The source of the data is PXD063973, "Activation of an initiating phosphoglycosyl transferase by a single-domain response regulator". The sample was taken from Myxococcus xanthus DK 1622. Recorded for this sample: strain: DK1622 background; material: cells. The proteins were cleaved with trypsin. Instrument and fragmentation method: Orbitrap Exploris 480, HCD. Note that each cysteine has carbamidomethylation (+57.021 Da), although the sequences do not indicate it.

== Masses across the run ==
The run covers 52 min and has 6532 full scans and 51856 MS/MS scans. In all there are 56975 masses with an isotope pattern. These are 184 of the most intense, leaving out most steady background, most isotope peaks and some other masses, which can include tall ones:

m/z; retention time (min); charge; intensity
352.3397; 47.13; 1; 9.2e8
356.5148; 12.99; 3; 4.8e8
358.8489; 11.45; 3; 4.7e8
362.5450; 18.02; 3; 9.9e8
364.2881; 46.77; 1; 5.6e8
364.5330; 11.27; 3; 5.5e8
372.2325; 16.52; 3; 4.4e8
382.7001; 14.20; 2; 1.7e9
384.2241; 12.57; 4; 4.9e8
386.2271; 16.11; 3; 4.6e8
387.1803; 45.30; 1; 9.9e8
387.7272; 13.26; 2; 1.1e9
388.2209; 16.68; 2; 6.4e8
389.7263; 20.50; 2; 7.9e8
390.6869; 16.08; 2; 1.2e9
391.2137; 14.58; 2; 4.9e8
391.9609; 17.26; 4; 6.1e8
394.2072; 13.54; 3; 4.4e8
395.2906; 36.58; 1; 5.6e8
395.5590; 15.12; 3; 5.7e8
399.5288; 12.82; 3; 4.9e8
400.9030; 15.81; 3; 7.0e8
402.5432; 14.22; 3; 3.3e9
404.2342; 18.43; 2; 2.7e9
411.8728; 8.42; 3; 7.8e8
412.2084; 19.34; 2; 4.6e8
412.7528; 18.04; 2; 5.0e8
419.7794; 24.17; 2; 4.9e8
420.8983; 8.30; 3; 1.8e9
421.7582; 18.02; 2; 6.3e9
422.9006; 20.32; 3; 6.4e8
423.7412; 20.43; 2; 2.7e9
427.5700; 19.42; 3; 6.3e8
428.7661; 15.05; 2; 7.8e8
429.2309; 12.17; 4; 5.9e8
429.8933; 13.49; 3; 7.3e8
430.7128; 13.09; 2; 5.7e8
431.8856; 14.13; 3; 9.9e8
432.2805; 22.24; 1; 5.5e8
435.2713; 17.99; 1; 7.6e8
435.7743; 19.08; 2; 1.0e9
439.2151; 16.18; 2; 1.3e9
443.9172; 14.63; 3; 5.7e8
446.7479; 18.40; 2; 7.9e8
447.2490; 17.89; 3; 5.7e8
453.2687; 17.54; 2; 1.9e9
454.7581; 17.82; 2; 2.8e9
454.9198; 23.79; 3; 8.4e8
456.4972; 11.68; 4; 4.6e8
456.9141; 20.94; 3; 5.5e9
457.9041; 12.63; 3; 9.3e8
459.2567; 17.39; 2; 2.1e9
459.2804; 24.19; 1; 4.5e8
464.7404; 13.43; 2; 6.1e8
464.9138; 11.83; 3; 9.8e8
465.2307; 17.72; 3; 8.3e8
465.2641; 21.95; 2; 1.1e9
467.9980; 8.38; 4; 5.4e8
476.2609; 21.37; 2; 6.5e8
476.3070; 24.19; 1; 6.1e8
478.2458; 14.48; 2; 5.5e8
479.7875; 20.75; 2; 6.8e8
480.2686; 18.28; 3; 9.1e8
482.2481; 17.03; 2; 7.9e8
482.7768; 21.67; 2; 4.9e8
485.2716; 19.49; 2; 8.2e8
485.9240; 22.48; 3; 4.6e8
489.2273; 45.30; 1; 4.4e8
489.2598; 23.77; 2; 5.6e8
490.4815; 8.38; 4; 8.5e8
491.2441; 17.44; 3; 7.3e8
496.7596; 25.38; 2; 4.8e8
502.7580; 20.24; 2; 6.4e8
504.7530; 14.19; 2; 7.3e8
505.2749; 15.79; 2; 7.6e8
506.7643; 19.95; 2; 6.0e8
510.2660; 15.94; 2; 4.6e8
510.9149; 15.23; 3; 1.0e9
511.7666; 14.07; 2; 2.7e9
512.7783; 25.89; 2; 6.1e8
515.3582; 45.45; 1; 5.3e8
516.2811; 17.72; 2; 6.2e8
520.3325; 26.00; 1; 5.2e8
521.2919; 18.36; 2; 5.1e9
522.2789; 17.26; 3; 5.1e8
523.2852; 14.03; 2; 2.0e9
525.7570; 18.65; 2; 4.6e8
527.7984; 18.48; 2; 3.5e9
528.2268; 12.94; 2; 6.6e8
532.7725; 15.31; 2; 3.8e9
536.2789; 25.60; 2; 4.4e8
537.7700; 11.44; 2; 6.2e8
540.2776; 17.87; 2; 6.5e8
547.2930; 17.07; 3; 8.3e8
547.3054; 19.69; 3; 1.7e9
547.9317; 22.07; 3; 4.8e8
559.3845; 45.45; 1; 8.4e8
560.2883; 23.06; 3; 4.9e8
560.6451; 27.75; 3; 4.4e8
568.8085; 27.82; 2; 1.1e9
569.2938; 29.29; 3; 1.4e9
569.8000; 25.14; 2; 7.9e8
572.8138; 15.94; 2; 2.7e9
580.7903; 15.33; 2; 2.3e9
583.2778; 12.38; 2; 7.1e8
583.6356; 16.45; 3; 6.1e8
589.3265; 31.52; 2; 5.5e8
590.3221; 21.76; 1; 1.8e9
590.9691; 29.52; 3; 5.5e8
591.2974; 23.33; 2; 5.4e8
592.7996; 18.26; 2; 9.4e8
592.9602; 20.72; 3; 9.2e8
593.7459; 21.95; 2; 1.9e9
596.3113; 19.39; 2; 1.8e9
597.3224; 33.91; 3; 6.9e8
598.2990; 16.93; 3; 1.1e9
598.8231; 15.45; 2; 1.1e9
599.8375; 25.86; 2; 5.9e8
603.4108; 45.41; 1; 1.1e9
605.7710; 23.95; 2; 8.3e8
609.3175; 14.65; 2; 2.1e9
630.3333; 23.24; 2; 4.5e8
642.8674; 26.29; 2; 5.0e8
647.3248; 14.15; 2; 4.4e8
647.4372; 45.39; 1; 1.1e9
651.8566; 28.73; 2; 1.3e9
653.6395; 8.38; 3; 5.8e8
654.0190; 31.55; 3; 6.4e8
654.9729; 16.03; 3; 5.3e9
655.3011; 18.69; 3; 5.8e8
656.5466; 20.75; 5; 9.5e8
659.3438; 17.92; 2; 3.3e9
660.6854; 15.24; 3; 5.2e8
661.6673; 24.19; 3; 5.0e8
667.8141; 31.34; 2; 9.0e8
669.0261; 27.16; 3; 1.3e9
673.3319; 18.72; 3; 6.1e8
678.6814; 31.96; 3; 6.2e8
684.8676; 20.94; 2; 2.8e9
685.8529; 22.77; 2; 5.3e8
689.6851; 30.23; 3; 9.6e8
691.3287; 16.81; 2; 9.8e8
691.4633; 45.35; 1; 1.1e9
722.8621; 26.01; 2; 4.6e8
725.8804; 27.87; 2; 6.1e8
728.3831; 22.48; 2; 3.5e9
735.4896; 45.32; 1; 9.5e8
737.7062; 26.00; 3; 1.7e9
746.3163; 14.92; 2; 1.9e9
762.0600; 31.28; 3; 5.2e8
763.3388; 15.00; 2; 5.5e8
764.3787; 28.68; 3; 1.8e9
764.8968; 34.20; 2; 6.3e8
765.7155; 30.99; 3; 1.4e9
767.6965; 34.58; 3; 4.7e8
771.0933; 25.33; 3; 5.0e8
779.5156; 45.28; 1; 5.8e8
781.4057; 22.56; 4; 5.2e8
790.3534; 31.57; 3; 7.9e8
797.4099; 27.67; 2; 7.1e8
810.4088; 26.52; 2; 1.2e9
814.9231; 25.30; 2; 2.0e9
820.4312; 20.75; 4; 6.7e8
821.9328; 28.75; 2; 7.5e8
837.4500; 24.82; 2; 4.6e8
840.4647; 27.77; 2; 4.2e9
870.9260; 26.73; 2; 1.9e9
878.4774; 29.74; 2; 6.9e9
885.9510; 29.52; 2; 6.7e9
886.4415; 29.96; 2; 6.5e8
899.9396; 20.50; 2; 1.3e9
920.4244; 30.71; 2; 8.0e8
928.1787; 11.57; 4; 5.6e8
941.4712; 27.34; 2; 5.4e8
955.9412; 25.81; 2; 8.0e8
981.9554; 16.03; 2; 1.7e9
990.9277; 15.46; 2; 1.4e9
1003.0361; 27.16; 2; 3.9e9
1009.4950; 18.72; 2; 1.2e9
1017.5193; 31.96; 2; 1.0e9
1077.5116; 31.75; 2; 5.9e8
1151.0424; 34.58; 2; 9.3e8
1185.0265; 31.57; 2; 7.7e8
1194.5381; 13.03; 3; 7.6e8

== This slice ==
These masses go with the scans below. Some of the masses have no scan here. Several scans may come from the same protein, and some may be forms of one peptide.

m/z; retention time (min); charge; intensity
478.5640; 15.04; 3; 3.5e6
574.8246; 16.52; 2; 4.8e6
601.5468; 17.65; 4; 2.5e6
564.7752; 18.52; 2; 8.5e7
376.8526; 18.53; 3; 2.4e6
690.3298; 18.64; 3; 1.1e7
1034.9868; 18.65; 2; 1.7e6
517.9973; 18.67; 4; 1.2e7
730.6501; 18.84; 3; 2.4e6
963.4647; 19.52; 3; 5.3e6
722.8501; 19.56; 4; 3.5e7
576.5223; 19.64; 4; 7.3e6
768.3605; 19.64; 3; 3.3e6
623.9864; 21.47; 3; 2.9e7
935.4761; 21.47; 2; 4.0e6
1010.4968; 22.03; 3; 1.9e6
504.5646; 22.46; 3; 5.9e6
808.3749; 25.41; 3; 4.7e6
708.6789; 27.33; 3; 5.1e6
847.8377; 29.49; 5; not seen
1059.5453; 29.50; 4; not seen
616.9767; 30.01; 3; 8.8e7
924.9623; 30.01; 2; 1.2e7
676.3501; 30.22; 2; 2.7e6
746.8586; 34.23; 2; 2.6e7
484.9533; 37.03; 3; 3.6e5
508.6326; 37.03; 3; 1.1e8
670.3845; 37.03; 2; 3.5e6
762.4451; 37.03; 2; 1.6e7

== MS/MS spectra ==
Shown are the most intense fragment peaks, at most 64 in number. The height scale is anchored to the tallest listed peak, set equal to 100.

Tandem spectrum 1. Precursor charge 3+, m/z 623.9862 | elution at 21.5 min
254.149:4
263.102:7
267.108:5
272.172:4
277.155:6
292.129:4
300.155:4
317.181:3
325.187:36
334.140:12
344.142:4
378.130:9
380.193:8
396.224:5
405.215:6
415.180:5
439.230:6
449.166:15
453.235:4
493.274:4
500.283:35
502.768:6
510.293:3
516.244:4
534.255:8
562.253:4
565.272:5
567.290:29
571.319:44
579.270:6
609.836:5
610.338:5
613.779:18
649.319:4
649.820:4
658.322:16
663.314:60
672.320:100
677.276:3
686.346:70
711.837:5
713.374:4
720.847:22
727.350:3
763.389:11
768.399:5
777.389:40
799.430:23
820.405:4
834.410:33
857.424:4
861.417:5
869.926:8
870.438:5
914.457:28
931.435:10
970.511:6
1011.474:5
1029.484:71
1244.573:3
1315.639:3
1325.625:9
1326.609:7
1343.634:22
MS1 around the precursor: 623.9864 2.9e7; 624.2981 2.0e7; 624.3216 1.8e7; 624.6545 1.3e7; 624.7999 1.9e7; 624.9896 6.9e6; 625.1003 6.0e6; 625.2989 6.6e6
Peak labels: y(3) +NAL at 317.181 | b(8) at 931.435 | b(10)^2 +PE at 579.270 | b(11) +S at 1244.573 | b(12) +V at 1343.634 | b(12)^2 at 672.320 | b(13)^2 +P at 720.847 | b(14)^2 +I at 777.389 | b(15)^2 +N at 834.410 | b(16)^2 +A at 869.926 | y(3)-17 at 300.155 | y(5)-17 at 510.293 | y(13)-17^2 at 727.350 | b(11)-18^2 at 613.779 | b(12)-18 at 1325.625 | b(12)-17 at 1326.609 | b(12)-18^2 at 663.314 | b(13)-18^2 at 711.837 | b(16)-17^2 at 861.417 | a(12) at 1315.639 | internal EH at 267.108 | internal PIN at 325.187 | internal PINA at 396.224
Likeliest peptide: TLANQEHHPESVPINAL (prob. 99%)

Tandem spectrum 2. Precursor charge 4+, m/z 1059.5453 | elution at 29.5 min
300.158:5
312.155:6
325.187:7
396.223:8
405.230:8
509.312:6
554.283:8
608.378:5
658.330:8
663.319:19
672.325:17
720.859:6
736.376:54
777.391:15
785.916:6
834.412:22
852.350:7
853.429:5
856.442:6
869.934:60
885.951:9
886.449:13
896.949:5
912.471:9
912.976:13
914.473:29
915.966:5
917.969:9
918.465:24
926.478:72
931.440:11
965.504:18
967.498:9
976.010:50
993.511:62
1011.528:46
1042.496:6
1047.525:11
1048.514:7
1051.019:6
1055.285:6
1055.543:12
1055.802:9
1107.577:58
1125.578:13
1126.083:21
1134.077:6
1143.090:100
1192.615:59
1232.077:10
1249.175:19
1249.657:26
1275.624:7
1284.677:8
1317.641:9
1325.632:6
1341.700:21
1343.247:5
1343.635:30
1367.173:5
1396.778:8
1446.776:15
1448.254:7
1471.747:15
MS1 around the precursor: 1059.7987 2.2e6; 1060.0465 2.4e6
Against scan 1, the neutral mass is about 2365.22 Da heavier. Shared peaks include scan 1's b(8), b(12), b(12)^2, b(13)^2, b(14)^2, b(15)^2 and b(16)^2.
Peak labels: y(3) +MVR at 405.230 | y(15)^2 at 914.473 | y(17)^2 +GT at 993.511 | y(19)^2 +VE at 1107.577 | y(20)^2 +A at 1143.090 | y(21)^2 +V at 1192.615 | y(22)^2 +L at 1249.175 | y(23)^2 +A at 1284.677 | y(24)^2 +N at 1341.700 | y(26)^2 +PI at 1446.776 | b(8) at 931.440 | b(12) at 1343.635 | b(12)^2 at 672.325 | b(13)^2 +P at 720.859 | b(14)^2 +I at 777.391 | b(15)^2 +N at 834.412 | b(16)^2 +A at 869.934 | b(17)^2 +L at 926.478 | b(18)^2 +V at 976.010 | b(19)^2 +A at 1011.528 | b(21)^2 +VE at 1125.578 | y(12)-18 at 1471.747 | y(12)-18^2 at 736.376 | y(20)-18^2 at 1134.077 | b(12)-18 at 1325.632 | b(12)-18^2 at 663.319 | b(17)-17^2 at 917.969 | b(18)-17^2 at 967.498 | precursor-17^4 at 1055.285 | internal AVE at 300.158 | internal PIN at 325.187 | internal PINA at 396.223 | internal PINAL at 509.312 | internal PINALV at 608.378 | precursor-17^4 iso1 at 1055.543 | precursor-17^4 iso2 at 1055.802 | b(21)^2 iso1 at 1126.083
Likeliest peptide: TLANQEHHPESVPINALVAVEGTPLQEQQRVETVDMVR (prob. 90%)

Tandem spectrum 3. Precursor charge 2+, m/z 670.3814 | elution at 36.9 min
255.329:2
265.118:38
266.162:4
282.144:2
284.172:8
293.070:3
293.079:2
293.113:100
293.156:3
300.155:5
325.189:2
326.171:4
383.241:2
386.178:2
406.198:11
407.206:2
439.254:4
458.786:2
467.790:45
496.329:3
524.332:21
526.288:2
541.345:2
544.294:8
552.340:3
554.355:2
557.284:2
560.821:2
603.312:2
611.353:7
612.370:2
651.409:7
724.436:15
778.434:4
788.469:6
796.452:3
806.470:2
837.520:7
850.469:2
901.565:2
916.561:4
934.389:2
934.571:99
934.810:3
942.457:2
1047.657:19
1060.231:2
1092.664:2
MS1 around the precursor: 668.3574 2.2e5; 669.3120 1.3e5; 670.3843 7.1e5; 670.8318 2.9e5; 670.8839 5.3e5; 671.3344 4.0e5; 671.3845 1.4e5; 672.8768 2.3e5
Peak labels: y(2) +HK at 284.172 | y(3) +V at 383.241 | y(4) +L at 496.329 | y(5) +D at 611.353 | y(6) +L at 724.436 | y(7) +L at 837.520 | y(8) +P at 934.571 | y(8)^2 at 467.790 | y(9) +L at 1047.657 | y(9)^2 at 524.332 | b(2) +YE at 293.113 | b(3) +L at 406.198 | y(2)-18 at 266.162 | y(8)-18 at 916.561 | y(8)-18^2 at 458.786 | a(2) at 265.118 | internal PLLD at 439.254 | internal PLLDL at 552.340 | internal PLLDLV at 651.409
Likeliest peptide: YELPLLDLVHK (prob. 99%)

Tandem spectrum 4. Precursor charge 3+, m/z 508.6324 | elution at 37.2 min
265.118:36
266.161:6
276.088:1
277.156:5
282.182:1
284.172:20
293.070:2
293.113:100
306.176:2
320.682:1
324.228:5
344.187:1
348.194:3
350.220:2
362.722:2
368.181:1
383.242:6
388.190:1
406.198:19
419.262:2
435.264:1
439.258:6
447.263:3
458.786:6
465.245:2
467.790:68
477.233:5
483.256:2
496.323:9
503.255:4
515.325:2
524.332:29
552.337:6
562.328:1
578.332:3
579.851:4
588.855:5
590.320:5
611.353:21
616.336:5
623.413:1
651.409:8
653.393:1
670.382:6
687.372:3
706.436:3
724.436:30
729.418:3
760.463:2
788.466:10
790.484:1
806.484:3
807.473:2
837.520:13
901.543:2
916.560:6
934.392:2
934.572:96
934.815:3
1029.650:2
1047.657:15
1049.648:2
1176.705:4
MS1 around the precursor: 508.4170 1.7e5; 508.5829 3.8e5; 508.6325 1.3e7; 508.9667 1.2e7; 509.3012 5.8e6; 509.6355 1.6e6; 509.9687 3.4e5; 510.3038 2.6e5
Relative to scan 3, this peptide measures about 184.13 Da heavier. The two peak together, so the shorter may have broken off the longer in the ion source. The peaks in common include scan 3's y(4), y(5), y(6), y(7), y(8), y(8)^2, y(9) and y(9)^2. Moved by the same mass: that scan's b(2) to 477.233 (b(4) here), b(3) to 590.320 (b(5) here).
Peak labels: y(2) +HK at 284.172 | y(3) +V at 383.242 | y(4) +L at 496.323 | y(5) +D at 611.353 | y(5)^2 at 306.176 | y(6) +L at 724.436 | y(6)^2 at 362.722 | y(7) +L at 837.520 | y(7)^2 at 419.262 | y(8) +P at 934.572 | y(8)^2 at 467.790 | y(9) +L at 1047.657 | y(9)^2 at 524.332 | y(10) +E at 1176.705 | y(10)^2 at 588.855 | y(11)^2 +Y at 670.382 | b(3) +ALY at 348.194 | b(4) +E at 477.233 | b(5) +L at 590.320 | b(6) +P at 687.372 | y(2)-18 at 266.161 | y(6)-18 at 706.436 | y(8)-18 at 916.560 | y(8)-18^2 at 458.786 | y(9)-18 at 1029.650 | y(9)-18^2 at 515.325 | y(10)-18^2 at 579.851 | internal YE-28 at 265.118 | internal LY at 277.156 | internal YE at 293.113 | internal LPL at 324.228 | internal LVH at 350.220 | internal LYE-18 at 388.190 | internal LYE at 406.198 | internal PLLD at 439.258 | internal DLVH at 465.245 | internal PLLDL at 552.337 | internal PLLDLV at 651.409
Likeliest peptide: ALYELPLLDLVHK (prob. 99%)

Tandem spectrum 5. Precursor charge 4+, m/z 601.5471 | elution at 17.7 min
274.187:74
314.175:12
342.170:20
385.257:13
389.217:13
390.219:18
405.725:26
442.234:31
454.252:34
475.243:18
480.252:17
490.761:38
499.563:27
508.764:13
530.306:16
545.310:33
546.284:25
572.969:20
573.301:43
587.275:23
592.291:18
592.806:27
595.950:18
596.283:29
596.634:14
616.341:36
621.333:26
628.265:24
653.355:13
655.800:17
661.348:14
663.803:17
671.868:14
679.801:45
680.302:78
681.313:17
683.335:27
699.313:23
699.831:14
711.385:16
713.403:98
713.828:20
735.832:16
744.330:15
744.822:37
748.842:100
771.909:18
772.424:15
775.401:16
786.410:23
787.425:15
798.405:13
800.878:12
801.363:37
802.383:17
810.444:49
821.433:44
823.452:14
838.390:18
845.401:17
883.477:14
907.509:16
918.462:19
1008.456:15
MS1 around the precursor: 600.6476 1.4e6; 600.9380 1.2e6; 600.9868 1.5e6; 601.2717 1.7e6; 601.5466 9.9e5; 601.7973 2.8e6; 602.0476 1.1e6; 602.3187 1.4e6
Peak labels: y(2) +VR at 274.187 | y(3) +D at 389.217 | y(5) +GV at 545.310 | y(6) +A at 616.341 | y(7) +P at 713.403 | y(8) +P at 810.444 | y(8)^2 at 405.725 | y(9) +P at 907.509 | y(9)^2 at 454.252 | b(12)^2 at 628.265 | b(15)^2 +VAA at 748.842 | b(15)^3 at 499.563
Likeliest peptide: VSSESEFSGHAHVAAPPPAGVDVR (prob. 90%)

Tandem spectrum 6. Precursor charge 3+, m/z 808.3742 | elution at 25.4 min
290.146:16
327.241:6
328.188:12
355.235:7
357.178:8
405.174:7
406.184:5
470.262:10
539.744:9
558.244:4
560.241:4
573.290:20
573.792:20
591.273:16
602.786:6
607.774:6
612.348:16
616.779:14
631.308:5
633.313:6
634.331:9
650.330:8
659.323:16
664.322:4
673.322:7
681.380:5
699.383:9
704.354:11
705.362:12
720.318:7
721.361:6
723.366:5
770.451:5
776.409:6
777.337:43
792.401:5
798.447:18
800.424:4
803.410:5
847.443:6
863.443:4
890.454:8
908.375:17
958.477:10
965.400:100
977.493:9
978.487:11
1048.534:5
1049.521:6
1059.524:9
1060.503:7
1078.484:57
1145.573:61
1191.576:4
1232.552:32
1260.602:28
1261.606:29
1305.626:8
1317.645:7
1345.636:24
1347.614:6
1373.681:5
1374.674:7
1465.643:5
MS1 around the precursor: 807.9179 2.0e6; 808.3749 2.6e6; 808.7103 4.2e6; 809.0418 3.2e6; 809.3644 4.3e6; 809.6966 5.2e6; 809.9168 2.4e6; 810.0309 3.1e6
Peak labels: y(2) +DR at 290.146 | y(3) +D at 405.174 | y(5) +SV at 591.273 | y(6) +E at 720.318 | y(7) +G at 777.337 | y(8) +M at 908.375 | y(9) +G at 965.400 | y(10) +I at 1078.484 | y(10)^2 at 539.744 | y(11) +I at 1191.576 | y(14) +CGG at 1465.643 | b(6) at 612.348 | b(7) +S at 699.383 | b(8) +V at 798.447 | b(9) +C at 958.477 | b(12) +CGG at 1232.552 | b(12)^2 at 616.779 | b(13) +I at 1345.636 | b(13)^2 at 673.322 | b(12)-18^2 at 607.774 | b(13)-18^2 at 664.322 | a(8) at 770.451 | a(13) at 1317.645 | internal DAGI at 357.178
Likeliest peptide: VRDAGISVCCGGIIGMGESVDDR (prob. 99%)
Apparently also in the isolation window: AAVIDPASSVANLCAR [z=2] - b(4) at 355.235 | y(3) at 406.184 | b(5) at 470.262 | y(5) at 633.313 | y(6) at 704.354 | y(8) at 890.454 | y(11) at 1145.573 | y(12) at 1260.602 | y(13) at 1373.681

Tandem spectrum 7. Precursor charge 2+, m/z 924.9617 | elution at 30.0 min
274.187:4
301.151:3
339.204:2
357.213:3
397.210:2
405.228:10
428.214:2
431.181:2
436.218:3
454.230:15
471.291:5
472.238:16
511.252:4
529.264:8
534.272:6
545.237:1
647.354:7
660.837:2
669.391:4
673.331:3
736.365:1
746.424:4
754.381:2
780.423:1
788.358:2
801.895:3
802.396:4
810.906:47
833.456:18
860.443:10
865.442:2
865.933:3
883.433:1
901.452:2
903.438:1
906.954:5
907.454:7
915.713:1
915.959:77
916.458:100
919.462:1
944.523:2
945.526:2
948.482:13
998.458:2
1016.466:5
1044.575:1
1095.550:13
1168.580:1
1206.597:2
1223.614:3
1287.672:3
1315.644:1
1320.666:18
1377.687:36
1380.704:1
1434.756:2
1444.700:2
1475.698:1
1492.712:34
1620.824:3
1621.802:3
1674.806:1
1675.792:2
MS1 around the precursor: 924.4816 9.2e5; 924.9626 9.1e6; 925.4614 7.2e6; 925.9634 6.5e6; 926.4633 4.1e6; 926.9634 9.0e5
Peak labels: y(2) +VR at 274.187 | y(3) +M at 405.228 | y(4) +E at 534.272 | y(5) +L at 647.354 | y(6) +V at 746.424 | y(7) +S at 833.456 | y(8) +D at 948.482 | y(9) +F at 1095.550 | y(10) +Q at 1223.614 | y(11) +P at 1320.666 | y(11)^2 at 660.837 | y(12) +G at 1377.687 | y(13) +D at 1492.712 | y(14) +K at 1620.824 | y(14)^2 at 810.906 | y(15)^2 +V at 860.443 | b(3) +EVK at 357.213 | b(4) +D at 472.238 | b(5) +G at 529.264 | b(7) +PQ at 754.381 | b(8) +F at 901.452 | b(9) +D at 1016.466 | b(12) +SVL at 1315.644 | b(13) +E at 1444.700 | b(15) +MV at 1674.806 | y(10)-17 at 1206.597 | y(13)-17 at 1475.698 | y(14)-18^2 at 801.895 | y(14)-17^2 at 802.396 | b(3)-18 at 339.204 | b(4)-18 at 454.230 | b(5)-18 at 511.252 | b(7)-18 at 736.365 | b(8)-18 at 883.433 | b(9)-18 at 998.458 | precursor-18^2 at 915.959 | precursor-17^2 at 916.458 | internal KDG at 301.151
Likeliest peptide: EVKDGPQFDSVLEMVR (prob. 99%)

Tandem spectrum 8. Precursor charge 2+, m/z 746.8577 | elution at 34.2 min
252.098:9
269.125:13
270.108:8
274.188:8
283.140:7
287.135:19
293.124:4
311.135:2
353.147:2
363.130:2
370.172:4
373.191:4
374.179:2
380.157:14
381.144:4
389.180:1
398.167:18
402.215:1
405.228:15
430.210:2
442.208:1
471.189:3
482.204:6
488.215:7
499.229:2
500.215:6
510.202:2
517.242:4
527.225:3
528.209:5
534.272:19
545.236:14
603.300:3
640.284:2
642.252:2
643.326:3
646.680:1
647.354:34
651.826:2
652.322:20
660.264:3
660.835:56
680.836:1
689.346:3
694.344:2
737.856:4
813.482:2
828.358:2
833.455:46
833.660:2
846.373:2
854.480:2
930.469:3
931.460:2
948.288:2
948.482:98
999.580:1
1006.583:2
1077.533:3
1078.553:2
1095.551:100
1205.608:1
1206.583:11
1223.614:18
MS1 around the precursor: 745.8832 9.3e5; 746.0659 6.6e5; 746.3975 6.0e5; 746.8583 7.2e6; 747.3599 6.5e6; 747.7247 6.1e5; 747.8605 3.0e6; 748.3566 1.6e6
Compared with scan 7, this peptide measures about 356.21 Da lighter. Recurring here: that scan's y(3), y(4), y(5), y(7), y(8), y(9), y(10) and y(11)^2. Shifted by that mass: that scan's b(7) to 398.167 (b(4) here), b(8) to 545.236 (b(5) here), b(9) to 660.264 (b(6) here).
Peak labels: y(2) +VR at 274.188 | y(3) +M at 405.228 | y(4) +E at 534.272 | y(5) +L at 647.354 | y(7) +SV at 833.455 | y(8) +D at 948.482 | y(9) +F at 1095.551 | y(10) +Q at 1223.614 | y(11)^2 +P at 660.835 | y(12)^2 +G at 689.346 | b(3) +DGP at 270.108 | b(4) +Q at 398.167 | b(5) +F at 545.236 | b(6) +D at 660.264 | y(4)-17 at 517.242 | y(8)-18 at 930.469 | y(8)-17 at 931.460 | y(9)-18 at 1077.533 | y(10)-18 at 1205.608 | y(10)-17 at 1206.583 | y(10)-18^2 at 603.300 | y(11)-18^2 at 651.826 | y(11)-17^2 at 652.322 | y(12)-17^2 at 680.836 | b(3)-18 at 252.098 | b(4)-18 at 380.157 | b(4)-17 at 381.144 | b(5)-18 at 527.225 | b(5)-17 at 528.209 | b(6)-18 at 642.252 | b(8)-18 at 828.358 | a(4) at 370.172 | precursor-18^2 at 737.856 | internal GPQ at 283.140 | internal GPQF at 430.210 | internal PQFD at 488.215
Likeliest peptide: DGPQFDSVLEMVR (prob. 99%)

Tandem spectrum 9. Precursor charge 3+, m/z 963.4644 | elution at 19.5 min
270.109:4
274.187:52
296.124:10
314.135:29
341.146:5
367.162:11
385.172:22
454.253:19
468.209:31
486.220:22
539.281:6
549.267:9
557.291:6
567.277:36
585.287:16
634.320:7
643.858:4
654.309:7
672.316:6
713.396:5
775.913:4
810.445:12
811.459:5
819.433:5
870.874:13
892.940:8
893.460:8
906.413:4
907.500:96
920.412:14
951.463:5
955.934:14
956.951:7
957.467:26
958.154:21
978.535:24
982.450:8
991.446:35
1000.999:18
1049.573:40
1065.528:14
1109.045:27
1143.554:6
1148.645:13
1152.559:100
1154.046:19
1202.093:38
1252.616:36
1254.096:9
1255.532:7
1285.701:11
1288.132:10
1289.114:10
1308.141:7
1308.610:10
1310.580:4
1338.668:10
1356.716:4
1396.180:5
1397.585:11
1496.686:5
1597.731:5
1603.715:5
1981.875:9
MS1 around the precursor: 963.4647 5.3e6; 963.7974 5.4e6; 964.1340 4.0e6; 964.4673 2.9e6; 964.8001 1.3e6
Relative to scan 5, the neutral mass is about 485.21 Da heavier. Recurring here: scan 5's y(2), y(7), y(8), y(9) and y(9)^2. Shifted by that mass, divided by the ion's charge: that scan's b(12)^2 to 870.874 (b(17)^2 here), b(15)^2 to 991.446 (b(20)^2 here).
Peak labels: y(2) +VR at 274.187 | y(7) at 713.396 | y(8) +P at 810.445 | y(9) +P at 907.500 | y(9)^2 at 454.253 | y(10) +A at 978.535 | y(11) +A at 1049.573 | y(12) +V at 1148.645 | y(13) +H at 1285.701 | y(16)^2 +GHA at 775.913 | y(17)^2 +S at 819.433 | y(20)^2 +SEF at 1000.999 | y(21)^2 +E at 1065.528 | y(22)^2 +S at 1109.045 | y(23)^2 +S at 1152.559 | y(24)^2 +V at 1202.093 | y(25)^2 +T at 1252.616 | y(26)^2 +A at 1288.132 | y(27)^2 +T at 1338.668 | y(28)^2 +D at 1396.180 | b(3) +PDT at 314.135 | b(4) +A at 385.172 | b(5) +T at 486.220 | b(6) +V at 585.287 | b(7) +S at 672.316 | b(17)^2 at 870.874 | b(18)^2 +V at 920.412 | b(19)^2 +A at 955.934 | b(20) +A at 1981.875 | b(20)^2 at 991.446 | y(23)-18^2 at 1143.554 | b(3)-18 at 296.124 | b(4)-18 at 367.162 | b(5)-18 at 468.209 | b(6)-18 at 567.277 | b(7)-18 at 654.309 | b(20)-18^2 at 982.450 | a(6) at 557.291 | internal PAGVDV at 539.281
Likeliest peptide: PDTATVSSESEFSGHAHVAAPPPAGVDVR (prob. 99%)

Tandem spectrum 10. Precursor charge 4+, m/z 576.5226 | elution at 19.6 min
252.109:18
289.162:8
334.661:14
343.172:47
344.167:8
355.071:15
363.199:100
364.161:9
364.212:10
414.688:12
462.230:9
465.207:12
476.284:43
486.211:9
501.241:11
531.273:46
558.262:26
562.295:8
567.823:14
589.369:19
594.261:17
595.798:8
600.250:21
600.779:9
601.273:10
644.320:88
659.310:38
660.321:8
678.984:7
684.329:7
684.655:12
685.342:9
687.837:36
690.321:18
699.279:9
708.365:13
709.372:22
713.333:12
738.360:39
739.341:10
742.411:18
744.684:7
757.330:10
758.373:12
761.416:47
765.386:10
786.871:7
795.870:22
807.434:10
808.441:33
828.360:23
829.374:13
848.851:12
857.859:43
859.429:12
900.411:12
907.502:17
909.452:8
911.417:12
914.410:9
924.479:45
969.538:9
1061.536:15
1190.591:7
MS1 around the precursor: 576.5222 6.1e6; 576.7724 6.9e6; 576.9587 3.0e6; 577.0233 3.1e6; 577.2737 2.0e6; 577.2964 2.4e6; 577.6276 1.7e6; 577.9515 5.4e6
Peak labels: y(3) +STR at 363.199 | y(4) +I at 476.284 | y(5) +I at 589.369 | y(7) +GD at 761.416 | y(8) +Y at 924.479 | y(9) +H at 1061.536 | y(9)^2 at 531.273 | y(10) +E at 1190.591 | y(10)^2 at 595.798 | y(11)^2 +P at 644.320 | y(12)^2 +S at 687.837 | y(13)^2 +T at 738.360 | y(14)^2 +D at 795.870 | y(18)^3 at 690.321 | y(19)^3 +Y at 744.684 | b(4) at 486.211 | b(5) +N at 600.250 | b(6) +L at 713.333 | b(7) +D at 828.360 | b(7)^2 at 414.688 | b(8)^2 +T at 465.207 | b(15)^2 at 857.859 | b(16)^2 +I at 914.410 | y(14)-18^2 at 786.871 | b(15)-18^2 at 848.851 | a(6) at 685.342 | internal NH at 252.109 | internal PEH at 364.161
Likeliest peptide: AYNHNLDTSPEHYGDIISTR (prob. 99%)

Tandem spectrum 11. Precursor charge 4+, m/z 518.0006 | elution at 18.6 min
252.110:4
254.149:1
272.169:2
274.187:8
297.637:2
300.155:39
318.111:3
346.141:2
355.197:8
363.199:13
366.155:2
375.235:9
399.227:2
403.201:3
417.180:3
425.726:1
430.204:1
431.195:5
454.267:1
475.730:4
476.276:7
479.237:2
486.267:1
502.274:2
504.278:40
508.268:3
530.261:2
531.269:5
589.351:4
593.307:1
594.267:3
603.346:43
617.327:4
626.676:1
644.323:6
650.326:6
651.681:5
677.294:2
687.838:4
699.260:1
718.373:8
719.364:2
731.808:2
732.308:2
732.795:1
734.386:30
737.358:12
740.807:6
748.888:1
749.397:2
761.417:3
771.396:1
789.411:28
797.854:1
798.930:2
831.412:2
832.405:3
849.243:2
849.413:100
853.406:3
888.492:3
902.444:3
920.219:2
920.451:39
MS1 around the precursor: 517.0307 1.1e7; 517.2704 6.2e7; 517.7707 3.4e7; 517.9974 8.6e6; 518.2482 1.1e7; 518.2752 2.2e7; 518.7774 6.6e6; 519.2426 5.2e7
Against scan 10, the neutral mass is about 234.09 Da lighter. Recurring here: scan 10's y(3), y(4), y(7), y(9)^2, y(11)^2 and y(12)^2. Shifted by that mass, divided by the ion's charge: that scan's b(5) to 366.155 (b(3) here), b(6) to 479.237 (b(4) here), b(7) to 594.267 (b(5) here), b(7)^2 to 297.637 (b(5)^2 here), b(15)^2 to 740.807 (b(13)^2 here).
Peak labels: y(3) +STR at 363.199 | y(4) +I at 476.276 | y(7) +GDI at 761.417 | y(9)^2 +HY at 531.269 | y(11)^2 +PE at 644.323 | y(12)^2 +S at 687.838 | b(2) +NH at 252.110 | b(3) +N at 366.155 | b(4) +L at 479.237 | b(5) +D at 594.267 | b(5)^2 at 297.637 | b(13)^2 at 740.807 | b(6)-18 at 677.294 | b(8)-18^2 at 431.195 | b(13)-18^2 at 731.808 | b(13)-17^2 at 732.308
Likeliest peptide: NHNLDTSPEHYGDIISTR (prob. 90%)

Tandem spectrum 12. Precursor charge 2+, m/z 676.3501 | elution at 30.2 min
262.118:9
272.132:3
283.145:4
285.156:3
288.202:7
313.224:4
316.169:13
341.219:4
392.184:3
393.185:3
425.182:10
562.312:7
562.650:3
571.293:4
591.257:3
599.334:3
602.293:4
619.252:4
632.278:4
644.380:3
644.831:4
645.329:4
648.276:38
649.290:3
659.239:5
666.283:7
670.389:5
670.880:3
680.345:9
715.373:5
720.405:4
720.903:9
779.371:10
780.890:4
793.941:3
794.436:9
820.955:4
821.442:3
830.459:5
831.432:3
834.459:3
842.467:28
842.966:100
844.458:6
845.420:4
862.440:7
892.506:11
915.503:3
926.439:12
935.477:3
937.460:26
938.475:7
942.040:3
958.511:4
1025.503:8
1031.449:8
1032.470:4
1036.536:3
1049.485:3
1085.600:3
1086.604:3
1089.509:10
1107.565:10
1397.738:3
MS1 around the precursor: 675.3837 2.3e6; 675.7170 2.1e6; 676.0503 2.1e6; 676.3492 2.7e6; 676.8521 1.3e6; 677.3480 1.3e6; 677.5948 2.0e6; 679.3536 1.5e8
Peak labels: y(9) at 937.460 | y(10) +V at 1036.536 | y(11) +A at 1107.565 | b(3) +LMA at 316.169 | b(6) +VPD[Cation:Na] at 649.290
Likeliest peptide: LMAVPDVLDAASK with a sodium ion in place of a proton (+21.982 Da) (unlocalised) (prob. 40%)

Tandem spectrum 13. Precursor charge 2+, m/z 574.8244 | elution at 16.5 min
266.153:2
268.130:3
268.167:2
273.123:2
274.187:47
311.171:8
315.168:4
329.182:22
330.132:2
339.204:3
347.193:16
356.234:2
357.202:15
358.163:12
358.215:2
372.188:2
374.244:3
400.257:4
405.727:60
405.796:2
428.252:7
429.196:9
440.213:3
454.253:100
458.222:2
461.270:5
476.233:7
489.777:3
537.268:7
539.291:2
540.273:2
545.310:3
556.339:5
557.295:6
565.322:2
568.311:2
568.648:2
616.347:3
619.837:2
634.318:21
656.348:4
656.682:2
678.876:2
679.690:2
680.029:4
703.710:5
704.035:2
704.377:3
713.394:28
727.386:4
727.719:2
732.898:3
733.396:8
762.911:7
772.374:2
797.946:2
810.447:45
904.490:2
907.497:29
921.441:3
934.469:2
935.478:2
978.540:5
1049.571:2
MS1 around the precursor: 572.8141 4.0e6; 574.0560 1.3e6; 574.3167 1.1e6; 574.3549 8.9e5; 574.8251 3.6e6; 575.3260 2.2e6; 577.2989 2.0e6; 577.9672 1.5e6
Against scan 5, the neutral mass is about 1254.53 Da lighter. Recurring here: scan 5's y(2), y(5), y(6), y(7), y(8), y(8)^2, y(9) and y(9)^2.
Peak labels: y(2) +VR at 274.187 | y(5) +GVD at 545.310 | y(6) +A at 616.347 | y(7) +P at 713.394 | y(7)^2 at 357.202 | y(8) +P at 810.447 | y(8)^2 at 405.727 | y(9) +P at 907.497 | y(9)^2 at 454.253 | y(10) +A at 978.540 | y(10)^2 at 489.777 | y(11) +A at 1049.571 | b(4) at 339.204 | y(3)-17 at 372.188 | internal PAGVD at 440.213 | internal PPAGVD at 537.268
Likeliest peptide: VAAPPPAGVDVR (prob. 99%)

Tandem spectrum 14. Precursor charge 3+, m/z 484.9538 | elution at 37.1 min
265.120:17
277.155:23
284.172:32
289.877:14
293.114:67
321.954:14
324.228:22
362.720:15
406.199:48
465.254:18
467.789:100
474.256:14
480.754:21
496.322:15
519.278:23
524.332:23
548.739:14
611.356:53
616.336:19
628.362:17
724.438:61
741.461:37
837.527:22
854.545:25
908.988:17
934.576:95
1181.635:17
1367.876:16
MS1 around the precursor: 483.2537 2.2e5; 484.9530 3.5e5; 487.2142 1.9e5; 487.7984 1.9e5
Against scan 4, this peptide measures about 71.04 Da lighter. The two peak together, so the shorter may have broken off the longer in the ion source. Shared peaks include scan 4's y(4), y(5), y(6), y(6)^2, y(7), y(8), y(8)^2 and y(9)^2. Shifted by that mass: that scan's b(3) to 277.155 (b(2) here), b(4) to 406.199 (b(3) here), b(5) to 519.278 (b(4) here), b(6) to 616.336 (b(5) here).
Peak labels: y(2) +HK at 284.172 | y(4) +LV at 496.322 | y(5) +D at 611.356 | y(6) +L at 724.438 | y(6)^2 at 362.720 | y(7) +L at 837.527 | y(8) +P at 934.576 | y(8)^2 at 467.789 | y(9)^2 +L at 524.332 | b(2) +LY at 277.155 | b(3) +E at 406.199 | b(4) +L at 519.278 | b(5) +P at 616.336 | internal YE-28 at 265.120 | internal YE at 293.114 | internal LPL at 324.228
Likeliest peptide: LYELPLLDLVHK (prob. 99%)

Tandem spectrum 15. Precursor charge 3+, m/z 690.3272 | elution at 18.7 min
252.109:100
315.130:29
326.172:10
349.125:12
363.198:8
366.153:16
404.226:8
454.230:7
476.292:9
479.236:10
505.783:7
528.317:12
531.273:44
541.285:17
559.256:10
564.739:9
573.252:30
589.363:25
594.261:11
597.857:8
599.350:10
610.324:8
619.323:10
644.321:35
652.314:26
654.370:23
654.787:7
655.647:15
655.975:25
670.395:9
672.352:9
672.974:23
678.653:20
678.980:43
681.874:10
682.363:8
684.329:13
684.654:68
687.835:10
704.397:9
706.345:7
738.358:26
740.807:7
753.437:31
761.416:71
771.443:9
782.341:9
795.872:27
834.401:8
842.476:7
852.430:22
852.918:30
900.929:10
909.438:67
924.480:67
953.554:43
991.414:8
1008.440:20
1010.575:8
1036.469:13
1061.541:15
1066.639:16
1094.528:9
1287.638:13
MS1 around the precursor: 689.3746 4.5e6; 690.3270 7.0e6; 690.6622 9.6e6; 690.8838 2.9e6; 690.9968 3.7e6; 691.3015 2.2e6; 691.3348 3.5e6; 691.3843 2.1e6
Same neutral mass as scan 11, in a different charge state and at about the same time. Recurring here: that scan's b(4), b(5), b(13)^2, y(3), y(7), y(9)^2, y(11)^2 and y(12)^2.
Peak labels: y(3) +STR at 363.198 | y(5) +II at 589.363 | y(6) +D at 704.397 | y(7) +G at 761.416 | y(8) +Y at 924.480 | y(9) +H at 1061.541 | y(9)^2 at 531.273 | y(11) +PE at 1287.638 | y(11)^2 at 644.321 | y(12)^2 +S at 687.835 | y(13)^2 +T at 738.358 | y(14)^2 +D at 795.872 | y(16)^2 +NL at 909.438 | y(17)^3 +H at 652.314 | b(2) +NH at 252.109 | b(3) +N at 366.153 | b(4) +L at 479.236 | b(5) +D at 594.261 | b(7) +TS at 782.341 | b(9) +PE at 1008.440 | b(10)^2 +H at 573.252 | b(11)^2 +Y at 654.787 | b(13)^2 +GD at 740.807 | y(8)-17^2 at 454.230 | y(16)-17^2 at 900.929 | b(3)-17 at 349.125 | b(9)-17 at 991.414 | b(10)-17^2 at 564.739 | precursor-18^3 at 684.329 | precursor-17^3 at 684.654
Likeliest peptide: NHNLDTSPEHYGDIISTR (prob. 99%)

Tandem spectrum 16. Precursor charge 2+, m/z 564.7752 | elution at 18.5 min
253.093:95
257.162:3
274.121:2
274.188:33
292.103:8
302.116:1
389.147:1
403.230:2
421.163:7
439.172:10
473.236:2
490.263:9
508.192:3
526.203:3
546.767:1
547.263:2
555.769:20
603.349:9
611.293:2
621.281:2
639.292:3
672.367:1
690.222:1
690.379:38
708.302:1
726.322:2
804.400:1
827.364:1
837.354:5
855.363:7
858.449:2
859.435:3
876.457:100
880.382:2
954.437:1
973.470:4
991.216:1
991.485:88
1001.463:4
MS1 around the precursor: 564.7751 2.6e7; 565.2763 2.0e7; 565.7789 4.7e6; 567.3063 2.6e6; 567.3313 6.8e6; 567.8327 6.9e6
Peak labels: y(2) +VR at 274.188 | y(3) +E at 403.230 | y(4) +S at 490.263 | y(5) +L at 603.349 | y(6) +S at 690.379 | y(7) +W at 876.457 | y(8) +D at 991.485 | b(2) +HD at 253.093 | b(3) +W at 439.172 | b(4) +S at 526.203 | b(5) +L at 639.292 | b(6) +S at 726.322 | b(7) +E at 855.363 | b(8) +V at 954.437 | y(2)-17 at 257.162 | y(4)-17 at 473.236 | y(6)-18 at 672.367 | y(7)-18 at 858.449 | y(7)-17 at 859.435 | y(8)-18 at 973.470 | b(3)-18 at 421.163 | b(4)-18 at 508.192 | b(5)-18 at 621.281 | b(7)-18 at 837.354 | a(5) at 611.293 | a(7) at 827.364 | precursor-18^2 at 555.769 | internal DW at 302.116 | internal DWS at 389.147
Likeliest peptide: HDWSLSEVR (prob. 99%)

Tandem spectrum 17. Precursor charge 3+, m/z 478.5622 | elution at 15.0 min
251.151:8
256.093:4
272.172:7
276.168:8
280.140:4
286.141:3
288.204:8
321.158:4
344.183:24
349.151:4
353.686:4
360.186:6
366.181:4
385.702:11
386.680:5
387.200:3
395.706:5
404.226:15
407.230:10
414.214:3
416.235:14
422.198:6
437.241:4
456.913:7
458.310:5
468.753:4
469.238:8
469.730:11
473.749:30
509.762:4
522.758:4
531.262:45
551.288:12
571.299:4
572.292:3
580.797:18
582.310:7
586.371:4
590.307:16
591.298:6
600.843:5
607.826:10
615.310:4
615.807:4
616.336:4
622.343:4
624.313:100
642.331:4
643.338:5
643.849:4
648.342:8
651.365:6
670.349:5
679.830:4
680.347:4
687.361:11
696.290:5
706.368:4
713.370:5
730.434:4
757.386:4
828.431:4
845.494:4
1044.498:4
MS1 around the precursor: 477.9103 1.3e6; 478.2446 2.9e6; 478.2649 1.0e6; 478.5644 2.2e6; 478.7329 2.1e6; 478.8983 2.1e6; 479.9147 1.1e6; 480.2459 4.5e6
Peak labels: y(2) +LR at 288.204 | y(6)^2 at 416.235 | y(7)^2 +D at 473.749 | y(8)^2 +D at 531.262 | y(9)^2 +V at 580.797 | y(10)^2 +S at 624.313 | y(8)-17 at 1044.498 | y(10)-18^2 at 615.310 | y(11)-18^2 at 679.830 | b(3)-18 at 256.093 | y(10)-18^2 iso1 at 615.807
Likeliest peptide: GESVDDRCNLLR (prob. 90%)

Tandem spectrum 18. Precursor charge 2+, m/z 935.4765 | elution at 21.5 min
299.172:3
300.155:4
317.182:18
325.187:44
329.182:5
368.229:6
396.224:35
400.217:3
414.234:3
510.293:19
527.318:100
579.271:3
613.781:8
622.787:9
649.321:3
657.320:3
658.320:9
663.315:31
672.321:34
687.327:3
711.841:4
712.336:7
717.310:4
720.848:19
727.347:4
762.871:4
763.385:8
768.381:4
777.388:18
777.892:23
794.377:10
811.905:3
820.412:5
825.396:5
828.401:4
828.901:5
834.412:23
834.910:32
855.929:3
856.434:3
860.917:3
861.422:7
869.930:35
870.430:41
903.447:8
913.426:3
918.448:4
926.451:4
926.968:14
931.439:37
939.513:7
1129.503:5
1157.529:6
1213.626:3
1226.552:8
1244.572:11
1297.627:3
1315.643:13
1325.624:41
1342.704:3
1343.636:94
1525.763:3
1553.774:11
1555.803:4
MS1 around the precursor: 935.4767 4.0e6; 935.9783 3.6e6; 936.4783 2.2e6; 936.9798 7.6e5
Same neutral mass as scan 1, in a different charge state and at about the same time. The peaks in common include scan 1's b(11), b(12), b(12)^2, b(13)^2, b(14)^2, b(15)^2, b(16)^2 and y(3).
Peak labels: y(3) +NAL at 317.182 | y(5) +PI at 527.318 | y(9) at 939.513 | y(11) +HH at 1213.626 | y(15)^2 at 828.401 | b(4) at 400.217 | b(6) +QE at 657.320 | b(7) +H at 794.377 | b(8) +H at 931.439 | b(10) +PE at 1157.529 | b(10)^2 at 579.271 | b(11) +S at 1244.572 | b(11)^2 at 622.787 | b(12) +V at 1343.636 | b(12)^2 at 672.321 | b(13)^2 +P at 720.848 | b(14) +I at 1553.774 | b(14)^2 at 777.388 | b(15)^2 +N at 834.412 | b(16)^2 +A at 869.930 | y(3)-18 at 299.172 | y(3)-17 at 300.155 | y(5)-17 at 510.293 | b(8)-18 at 913.426 | b(11)-18 at 1226.552 | b(11)-18^2 at 613.781 | b(12)-18 at 1325.624 | b(12)-18^2 at 663.315 | b(13)-18^2 at 711.841 | b(13)-17^2 at 712.336 | b(14)-18^2 at 768.381 | b(15)-18^2 at 825.396 | b(16)-18^2 at 860.917 | b(16)-17^2 at 861.422 | a(8) at 903.447 | a(12) at 1315.643 | precursor-17^2 at 926.968 | internal PIN at 325.187 | internal PINA at 396.224 | b(14)^2 iso1 at 777.892 | y(15)^2 iso1 at 828.901 | b(15)^2 iso1 at 834.910 | b(16)^2 iso1 at 870.430
Likeliest peptide: TLANQEHHPESVPINAL (prob. 99%)

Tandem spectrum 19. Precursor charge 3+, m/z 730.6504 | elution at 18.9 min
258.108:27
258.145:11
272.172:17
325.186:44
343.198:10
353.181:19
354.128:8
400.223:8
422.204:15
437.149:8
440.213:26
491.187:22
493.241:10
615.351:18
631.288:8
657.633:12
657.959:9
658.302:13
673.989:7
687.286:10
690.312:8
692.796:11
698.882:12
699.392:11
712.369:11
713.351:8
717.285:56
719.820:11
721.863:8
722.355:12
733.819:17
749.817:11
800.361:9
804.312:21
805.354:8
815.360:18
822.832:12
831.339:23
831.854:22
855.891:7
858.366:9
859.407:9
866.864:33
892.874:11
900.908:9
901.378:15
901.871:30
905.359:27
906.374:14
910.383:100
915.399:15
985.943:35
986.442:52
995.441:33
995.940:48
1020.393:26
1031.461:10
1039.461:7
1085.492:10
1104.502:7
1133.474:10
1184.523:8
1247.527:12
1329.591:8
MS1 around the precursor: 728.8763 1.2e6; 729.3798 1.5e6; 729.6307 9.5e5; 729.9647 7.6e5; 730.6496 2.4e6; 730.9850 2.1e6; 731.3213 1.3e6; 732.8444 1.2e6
Peak labels: y(3) +YGD at 354.128 | y(4) +H at 491.187 | y(6) +PE at 717.285 | y(7) +S at 804.312 | y(8) +T at 905.359 | y(9) +D at 1020.393 | y(10) +L at 1133.474 | y(11) +N at 1247.527 | y(12)^2 +H at 692.796 | y(13)^2 +N at 749.817 | y(14)^2 +Y at 831.339 | y(15)^2 +A at 866.864 | y(16)^2 +S at 910.383 | y(18)^2 +GL at 995.441 | b(3) +EAG at 258.108 | y(14)-17^2 at 822.832 | y(15)-17^2 at 858.366 | y(16)-18^2 at 901.378 | y(16)-17^2 at 901.871 | y(18)-18^2 at 986.442 | b(4)-18 at 353.181 | b(5)-18 at 440.213 | b(10)-18 at 1039.461 | internal GLS at 258.145 | y(18)^2 iso1 at 995.940
Likeliest peptide: EAGLSAYNHNLDTSPEHYGD (prob. 99%)

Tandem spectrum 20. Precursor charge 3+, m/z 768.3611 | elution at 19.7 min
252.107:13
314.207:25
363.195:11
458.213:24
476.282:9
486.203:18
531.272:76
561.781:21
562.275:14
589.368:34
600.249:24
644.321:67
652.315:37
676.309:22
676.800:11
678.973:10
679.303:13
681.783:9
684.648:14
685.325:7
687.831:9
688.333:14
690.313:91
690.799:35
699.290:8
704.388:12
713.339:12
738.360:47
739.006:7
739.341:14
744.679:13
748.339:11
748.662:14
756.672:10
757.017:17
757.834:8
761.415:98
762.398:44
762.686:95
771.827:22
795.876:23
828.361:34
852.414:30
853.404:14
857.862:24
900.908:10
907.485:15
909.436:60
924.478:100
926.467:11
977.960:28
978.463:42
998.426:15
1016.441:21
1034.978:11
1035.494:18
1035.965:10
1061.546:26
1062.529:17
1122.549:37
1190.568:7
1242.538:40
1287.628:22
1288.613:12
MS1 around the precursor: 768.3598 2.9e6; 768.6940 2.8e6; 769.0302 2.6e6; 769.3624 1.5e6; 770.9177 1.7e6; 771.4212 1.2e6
Same neutral mass as scan 10, at another charge and at about the same time. Shared peaks include scan 10's y(9), y(9)^2, y(10), y(11)^2, y(12)^2, y(13)^2, y(14)^2 and y(19)^3.
Peak labels: y(3) +STR at 363.195 | y(4) +I at 476.282 | y(5) +I at 589.368 | y(6) +D at 704.388 | y(7) +G at 761.415 | y(8) +Y at 924.478 | y(9) +H at 1061.546 | y(9)^2 at 531.272 | y(10) +E at 1190.568 | y(11) +P at 1287.628 | y(11)^2 at 644.321 | y(12)^2 +S at 687.831 | y(13)^2 +T at 738.360 | y(14)^2 +D at 795.876 | y(15)^2 +L at 852.414 | y(16)^2 +N at 909.436 | y(17)^2 +H at 977.960 | y(17)^3 at 652.315 | y(18)^2 +N at 1034.978 | y(19)^3 +Y at 744.679 | b(4) at 486.203 | b(5) +N at 600.249 | b(6) +L at 713.339 | b(7) +D at 828.361 | b(9) +TS at 1016.441 | b(11) +PE at 1242.538 | b(12)^2 +H at 690.313 | b(13)^2 +Y at 771.827 | b(15)^2 +GD at 857.862 | y(16)-17^2 at 900.908 | b(9)-18 at 998.426 | b(12)-17^2 at 681.783 | a(4) at 458.213 | precursor-17^3 at 762.686 | internal NH at 252.107 | internal IIS at 314.207 | y(12)^2 iso1 at 688.333 | y(17)^2 iso1 at 978.463
Likeliest peptide: AYNHNLDTSPEHYGDIISTR (prob. 99%)

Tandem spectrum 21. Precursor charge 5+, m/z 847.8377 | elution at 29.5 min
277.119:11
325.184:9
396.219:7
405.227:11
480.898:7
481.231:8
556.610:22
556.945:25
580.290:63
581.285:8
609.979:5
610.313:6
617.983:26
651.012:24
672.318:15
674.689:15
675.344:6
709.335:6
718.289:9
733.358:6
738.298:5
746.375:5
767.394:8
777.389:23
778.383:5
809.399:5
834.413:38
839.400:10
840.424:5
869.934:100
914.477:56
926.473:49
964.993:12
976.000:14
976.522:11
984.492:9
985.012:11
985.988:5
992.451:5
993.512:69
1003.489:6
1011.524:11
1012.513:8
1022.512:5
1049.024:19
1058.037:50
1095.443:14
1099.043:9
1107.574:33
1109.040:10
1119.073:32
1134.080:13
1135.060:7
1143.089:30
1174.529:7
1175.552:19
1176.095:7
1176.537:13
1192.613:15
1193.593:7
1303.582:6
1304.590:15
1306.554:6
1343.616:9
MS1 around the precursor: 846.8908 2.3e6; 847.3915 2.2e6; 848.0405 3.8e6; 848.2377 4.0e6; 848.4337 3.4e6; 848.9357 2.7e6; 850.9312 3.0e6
Same neutral mass as scan 2, in a different charge state and at about the same time. Shared peaks include that scan's b(18)^2, b(19)^2, y(3), y(15)^2, y(17)^2, y(19)^2, y(20)^2 and y(21)^2.
Peak labels: y(3) +MVR at 405.227 | y(13)^2 at 809.399 | y(15)^2 +PL at 914.477 | y(15)^3 at 609.979 | y(16)^2 +T at 964.993 | y(17)^2 +G at 993.512 | y(18)^2 +E at 1058.037 | y(19)^2 +V at 1107.574 | y(20)^2 +A at 1143.089 | y(21)^2 +V at 1192.613 | b(12) at 1343.616 | b(12)^2 at 672.318 | b(13)^3 +P at 480.898 | b(14)^2 +I at 777.389 | b(15)^2 +N at 834.413 | b(15)^3 at 556.610 | b(16)^2 +A at 869.934 | b(16)^3 at 580.290 | b(17)^2 +L at 926.473 | b(17)^3 at 617.983 | b(18)^2 +V at 976.000 | b(18)^3 at 651.012 | b(19)^2 +A at 1011.524 | b(19)^3 at 674.689 | y(17)-18^2 at 984.492 | y(17)-17^2 at 985.012 | y(18)-18^2 at 1049.024 | y(19)-17^2 at 1099.043 | y(20)-18^2 at 1134.080 | b(13)^3 iso1 at 481.231 | b(15)^3 iso1 at 556.945 | y(15)^3 iso1 at 610.313
Likeliest peptide: TLANQEHHPESVPINALVAVEGTPLQEQQRVETVDMVR (prob. 90%)

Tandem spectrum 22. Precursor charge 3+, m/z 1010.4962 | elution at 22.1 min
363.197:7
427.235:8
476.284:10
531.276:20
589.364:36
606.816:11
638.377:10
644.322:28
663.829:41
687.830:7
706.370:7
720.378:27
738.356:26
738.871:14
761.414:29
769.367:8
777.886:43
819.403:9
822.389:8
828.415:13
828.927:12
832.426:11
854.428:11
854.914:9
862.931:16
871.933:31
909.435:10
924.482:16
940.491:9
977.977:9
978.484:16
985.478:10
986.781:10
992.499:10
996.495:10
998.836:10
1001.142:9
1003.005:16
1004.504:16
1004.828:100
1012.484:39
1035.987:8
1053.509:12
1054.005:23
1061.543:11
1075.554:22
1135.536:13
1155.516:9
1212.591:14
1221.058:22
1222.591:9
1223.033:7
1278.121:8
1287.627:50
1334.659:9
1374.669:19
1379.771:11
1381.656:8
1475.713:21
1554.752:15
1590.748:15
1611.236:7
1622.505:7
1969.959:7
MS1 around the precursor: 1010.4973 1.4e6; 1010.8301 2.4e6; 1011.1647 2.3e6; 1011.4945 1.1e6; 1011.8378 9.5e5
Against scan 20, the neutral mass is about 726.41 Da heavier. Recurring here: that scan's y(9), y(9)^2, y(11), y(11)^2, y(12)^2, y(13)^2, y(16)^2 and y(17)^2. Shifted by that mass, divided by the ion's charge: scan 20's b(4) to 1212.591 (b(11) here), b(7) to 1554.752 (b(14) here), b(12)^2 to 1053.509 (b(19)^2 here), b(15)^2 to 1221.058 (b(22)^2 here).
Peak labels: y(3) +STR at 363.197 | y(4) +I at 476.284 | y(5) +I at 589.364 | y(7) +GD at 761.414 | y(8) +Y at 924.482 | y(9) +H at 1061.543 | y(9)^2 at 531.276 | y(11) +PE at 1287.627 | y(11)^2 at 644.322 | y(12) +S at 1374.669 | y(12)^2 at 687.830 | y(13) +T at 1475.713 | y(13)^2 at 738.356 | y(14) +D at 1590.748 | y(16)^2 +NL at 909.435 | y(17)^2 +H at 977.977 | b(10) at 1075.554 | b(11) +H at 1212.591 | b(11)^2 at 606.816 | b(12)^2 +N at 663.829 | b(13)^2 +L at 720.378 | b(14) +D at 1554.752 | b(14)^2 at 777.886 | b(15)^2 +T at 828.415 | b(16)^2 +S at 871.933 | b(19)^2 +PEH at 1053.509 | b(22)^2 +YGD at 1221.058 | b(14)-17^2 at 769.367 | b(15)-18^2 at 819.403 | b(16)-18^2 at 862.931 | precursor-18^3 at 1004.504 | precursor-17^3 at 1004.828 | y(17)^2 iso1 at 978.484 | b(19)^2 iso1 at 1054.005
Likeliest peptide: LREAGLSAYNHNLDTSPEHYGDIISTR (prob. 99%)

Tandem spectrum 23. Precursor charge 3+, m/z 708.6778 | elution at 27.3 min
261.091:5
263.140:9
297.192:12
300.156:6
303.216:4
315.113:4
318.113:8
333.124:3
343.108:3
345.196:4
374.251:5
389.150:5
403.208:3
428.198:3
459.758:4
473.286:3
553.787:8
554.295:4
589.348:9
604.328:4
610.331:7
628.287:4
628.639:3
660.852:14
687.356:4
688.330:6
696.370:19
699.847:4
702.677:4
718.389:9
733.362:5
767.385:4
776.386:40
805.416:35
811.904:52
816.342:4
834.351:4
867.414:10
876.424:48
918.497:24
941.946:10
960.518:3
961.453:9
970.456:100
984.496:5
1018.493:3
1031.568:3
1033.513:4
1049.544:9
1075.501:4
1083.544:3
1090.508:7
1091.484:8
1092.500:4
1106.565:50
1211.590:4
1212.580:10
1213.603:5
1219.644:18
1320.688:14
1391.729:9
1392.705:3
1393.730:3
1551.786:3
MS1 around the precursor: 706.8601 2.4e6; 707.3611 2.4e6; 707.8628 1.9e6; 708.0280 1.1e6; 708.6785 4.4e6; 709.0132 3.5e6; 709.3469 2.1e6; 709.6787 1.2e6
Peak labels: y(2) +KR at 303.216 | y(3) +A at 374.251 | y(5) +SQ at 589.348 | y(6) +E at 718.389 | y(7) +S at 805.416 | y(7)^2 at 403.208 | y(8) +L at 918.497 | y(8)^2 at 459.758 | y(9) +M at 1049.544 | y(10) +G at 1106.565 | y(10)^2 at 553.787 | y(11) +L at 1219.644 | y(11)^2 at 610.331 | y(12) +T at 1320.688 | y(12)^2 at 660.852 | y(13) +A at 1391.729 | y(13)^2 at 696.370 | y(14) +C at 1551.786 | y(14)^2 at 776.386 | y(15)^2 +A at 811.904 | y(16)^2 +E at 876.424 | y(17)^2 +M at 941.946 | y(18)^2 +G at 970.456 | b(11) at 1075.501 | y(13)-18^2 at 687.356 | y(14)-18^2 at 767.385 | y(16)-18^2 at 867.414 | y(18)-18^2 at 961.453 | y(19)-17^2 at 1018.493 | precursor-18^3 at 702.677 | internal ME at 261.091 | internal CAT-18 at 315.113 | internal GME at 318.113 | internal CAT at 333.124 | internal GMEA at 389.150
Likeliest peptide: ALGMEACATLGMLSESQAKR (prob. 99%)

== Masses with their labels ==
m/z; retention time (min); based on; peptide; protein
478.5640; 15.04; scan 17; GESVDDRCNLLR; bioB
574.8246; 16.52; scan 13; VAAPPPAGVDVR; bioB
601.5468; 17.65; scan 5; VSSESEFSGHAHVAAPPPAGVDVR; bioB
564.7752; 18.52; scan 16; HDWSLSEVR; bioB
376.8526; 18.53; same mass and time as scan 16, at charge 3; HDWSLSEVR; bioB
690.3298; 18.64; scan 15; NHNLDTSPEHYGDIISTR; bioB
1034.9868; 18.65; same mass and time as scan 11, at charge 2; NHNLDTSPEHYGDIISTR; bioB
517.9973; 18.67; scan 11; NHNLDTSPEHYGDIISTR; bioB
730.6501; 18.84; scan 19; EAGLSAYNHNLDTSPEHYGD; bioB
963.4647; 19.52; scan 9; PDTATVSSESEFSGHAHVAAPPPAGVDVR; bioB
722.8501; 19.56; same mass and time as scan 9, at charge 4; PDTATVSSESEFSGHAHVAAPPPAGVDVR; bioB
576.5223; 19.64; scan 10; AYNHNLDTSPEHYGDIISTR; bioB
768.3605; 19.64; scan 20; AYNHNLDTSPEHYGDIISTR; bioB
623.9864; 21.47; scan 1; TLANQEHHPESVPINAL; bioB
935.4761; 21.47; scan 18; TLANQEHHPESVPINAL; bioB
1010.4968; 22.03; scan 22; LREAGLSAYNHNLDTSPEHYGDIISTR; bioB
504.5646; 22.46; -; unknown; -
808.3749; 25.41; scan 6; VRDAGISVCCGGIIGMGESVDDR; bioB
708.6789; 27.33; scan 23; ALGMEACATLGMLSESQAKR; bioB
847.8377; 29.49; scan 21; TLANQEHHPESVPINALVAVEGTPLQEQQRVETVDMVR; bioB
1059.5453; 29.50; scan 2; TLANQEHHPESVPINALVAVEGTPLQEQQRVETVDMVR; bioB
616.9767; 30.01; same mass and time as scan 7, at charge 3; EVKDGPQFDSVLEMVR; bioB
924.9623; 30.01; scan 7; EVKDGPQFDSVLEMVR; bioB
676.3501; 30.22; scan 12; LMAVPDVLDAASK with a sodium ion in place of a proton (+21.982 Da); the site is not settled (only a guess); bioB, if the peptide is right
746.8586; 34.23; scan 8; DGPQFDSVLEMVR; bioB
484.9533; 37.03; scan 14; LYELPLLDLVHK; bioB
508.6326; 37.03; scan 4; ALYELPLLDLVHK; bioB
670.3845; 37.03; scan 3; YELPLLDLVHK; bioB
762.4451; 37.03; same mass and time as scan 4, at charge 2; ALYELPLLDLVHK; bioB

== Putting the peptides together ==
- Scans 1, 2, 3, 4, 5, 6, 7, 8, 9, 10, 11, 13, 14, 15, 16, 17, 18, 19, 20, 21, 22 and 23: 18 peptides of Biotin synthase (bioB, Q1DCV9). These scans cover residues 2-52, 130-145, 149-195 and 207-272 of its 346 residues. Scan 12 may belong here too.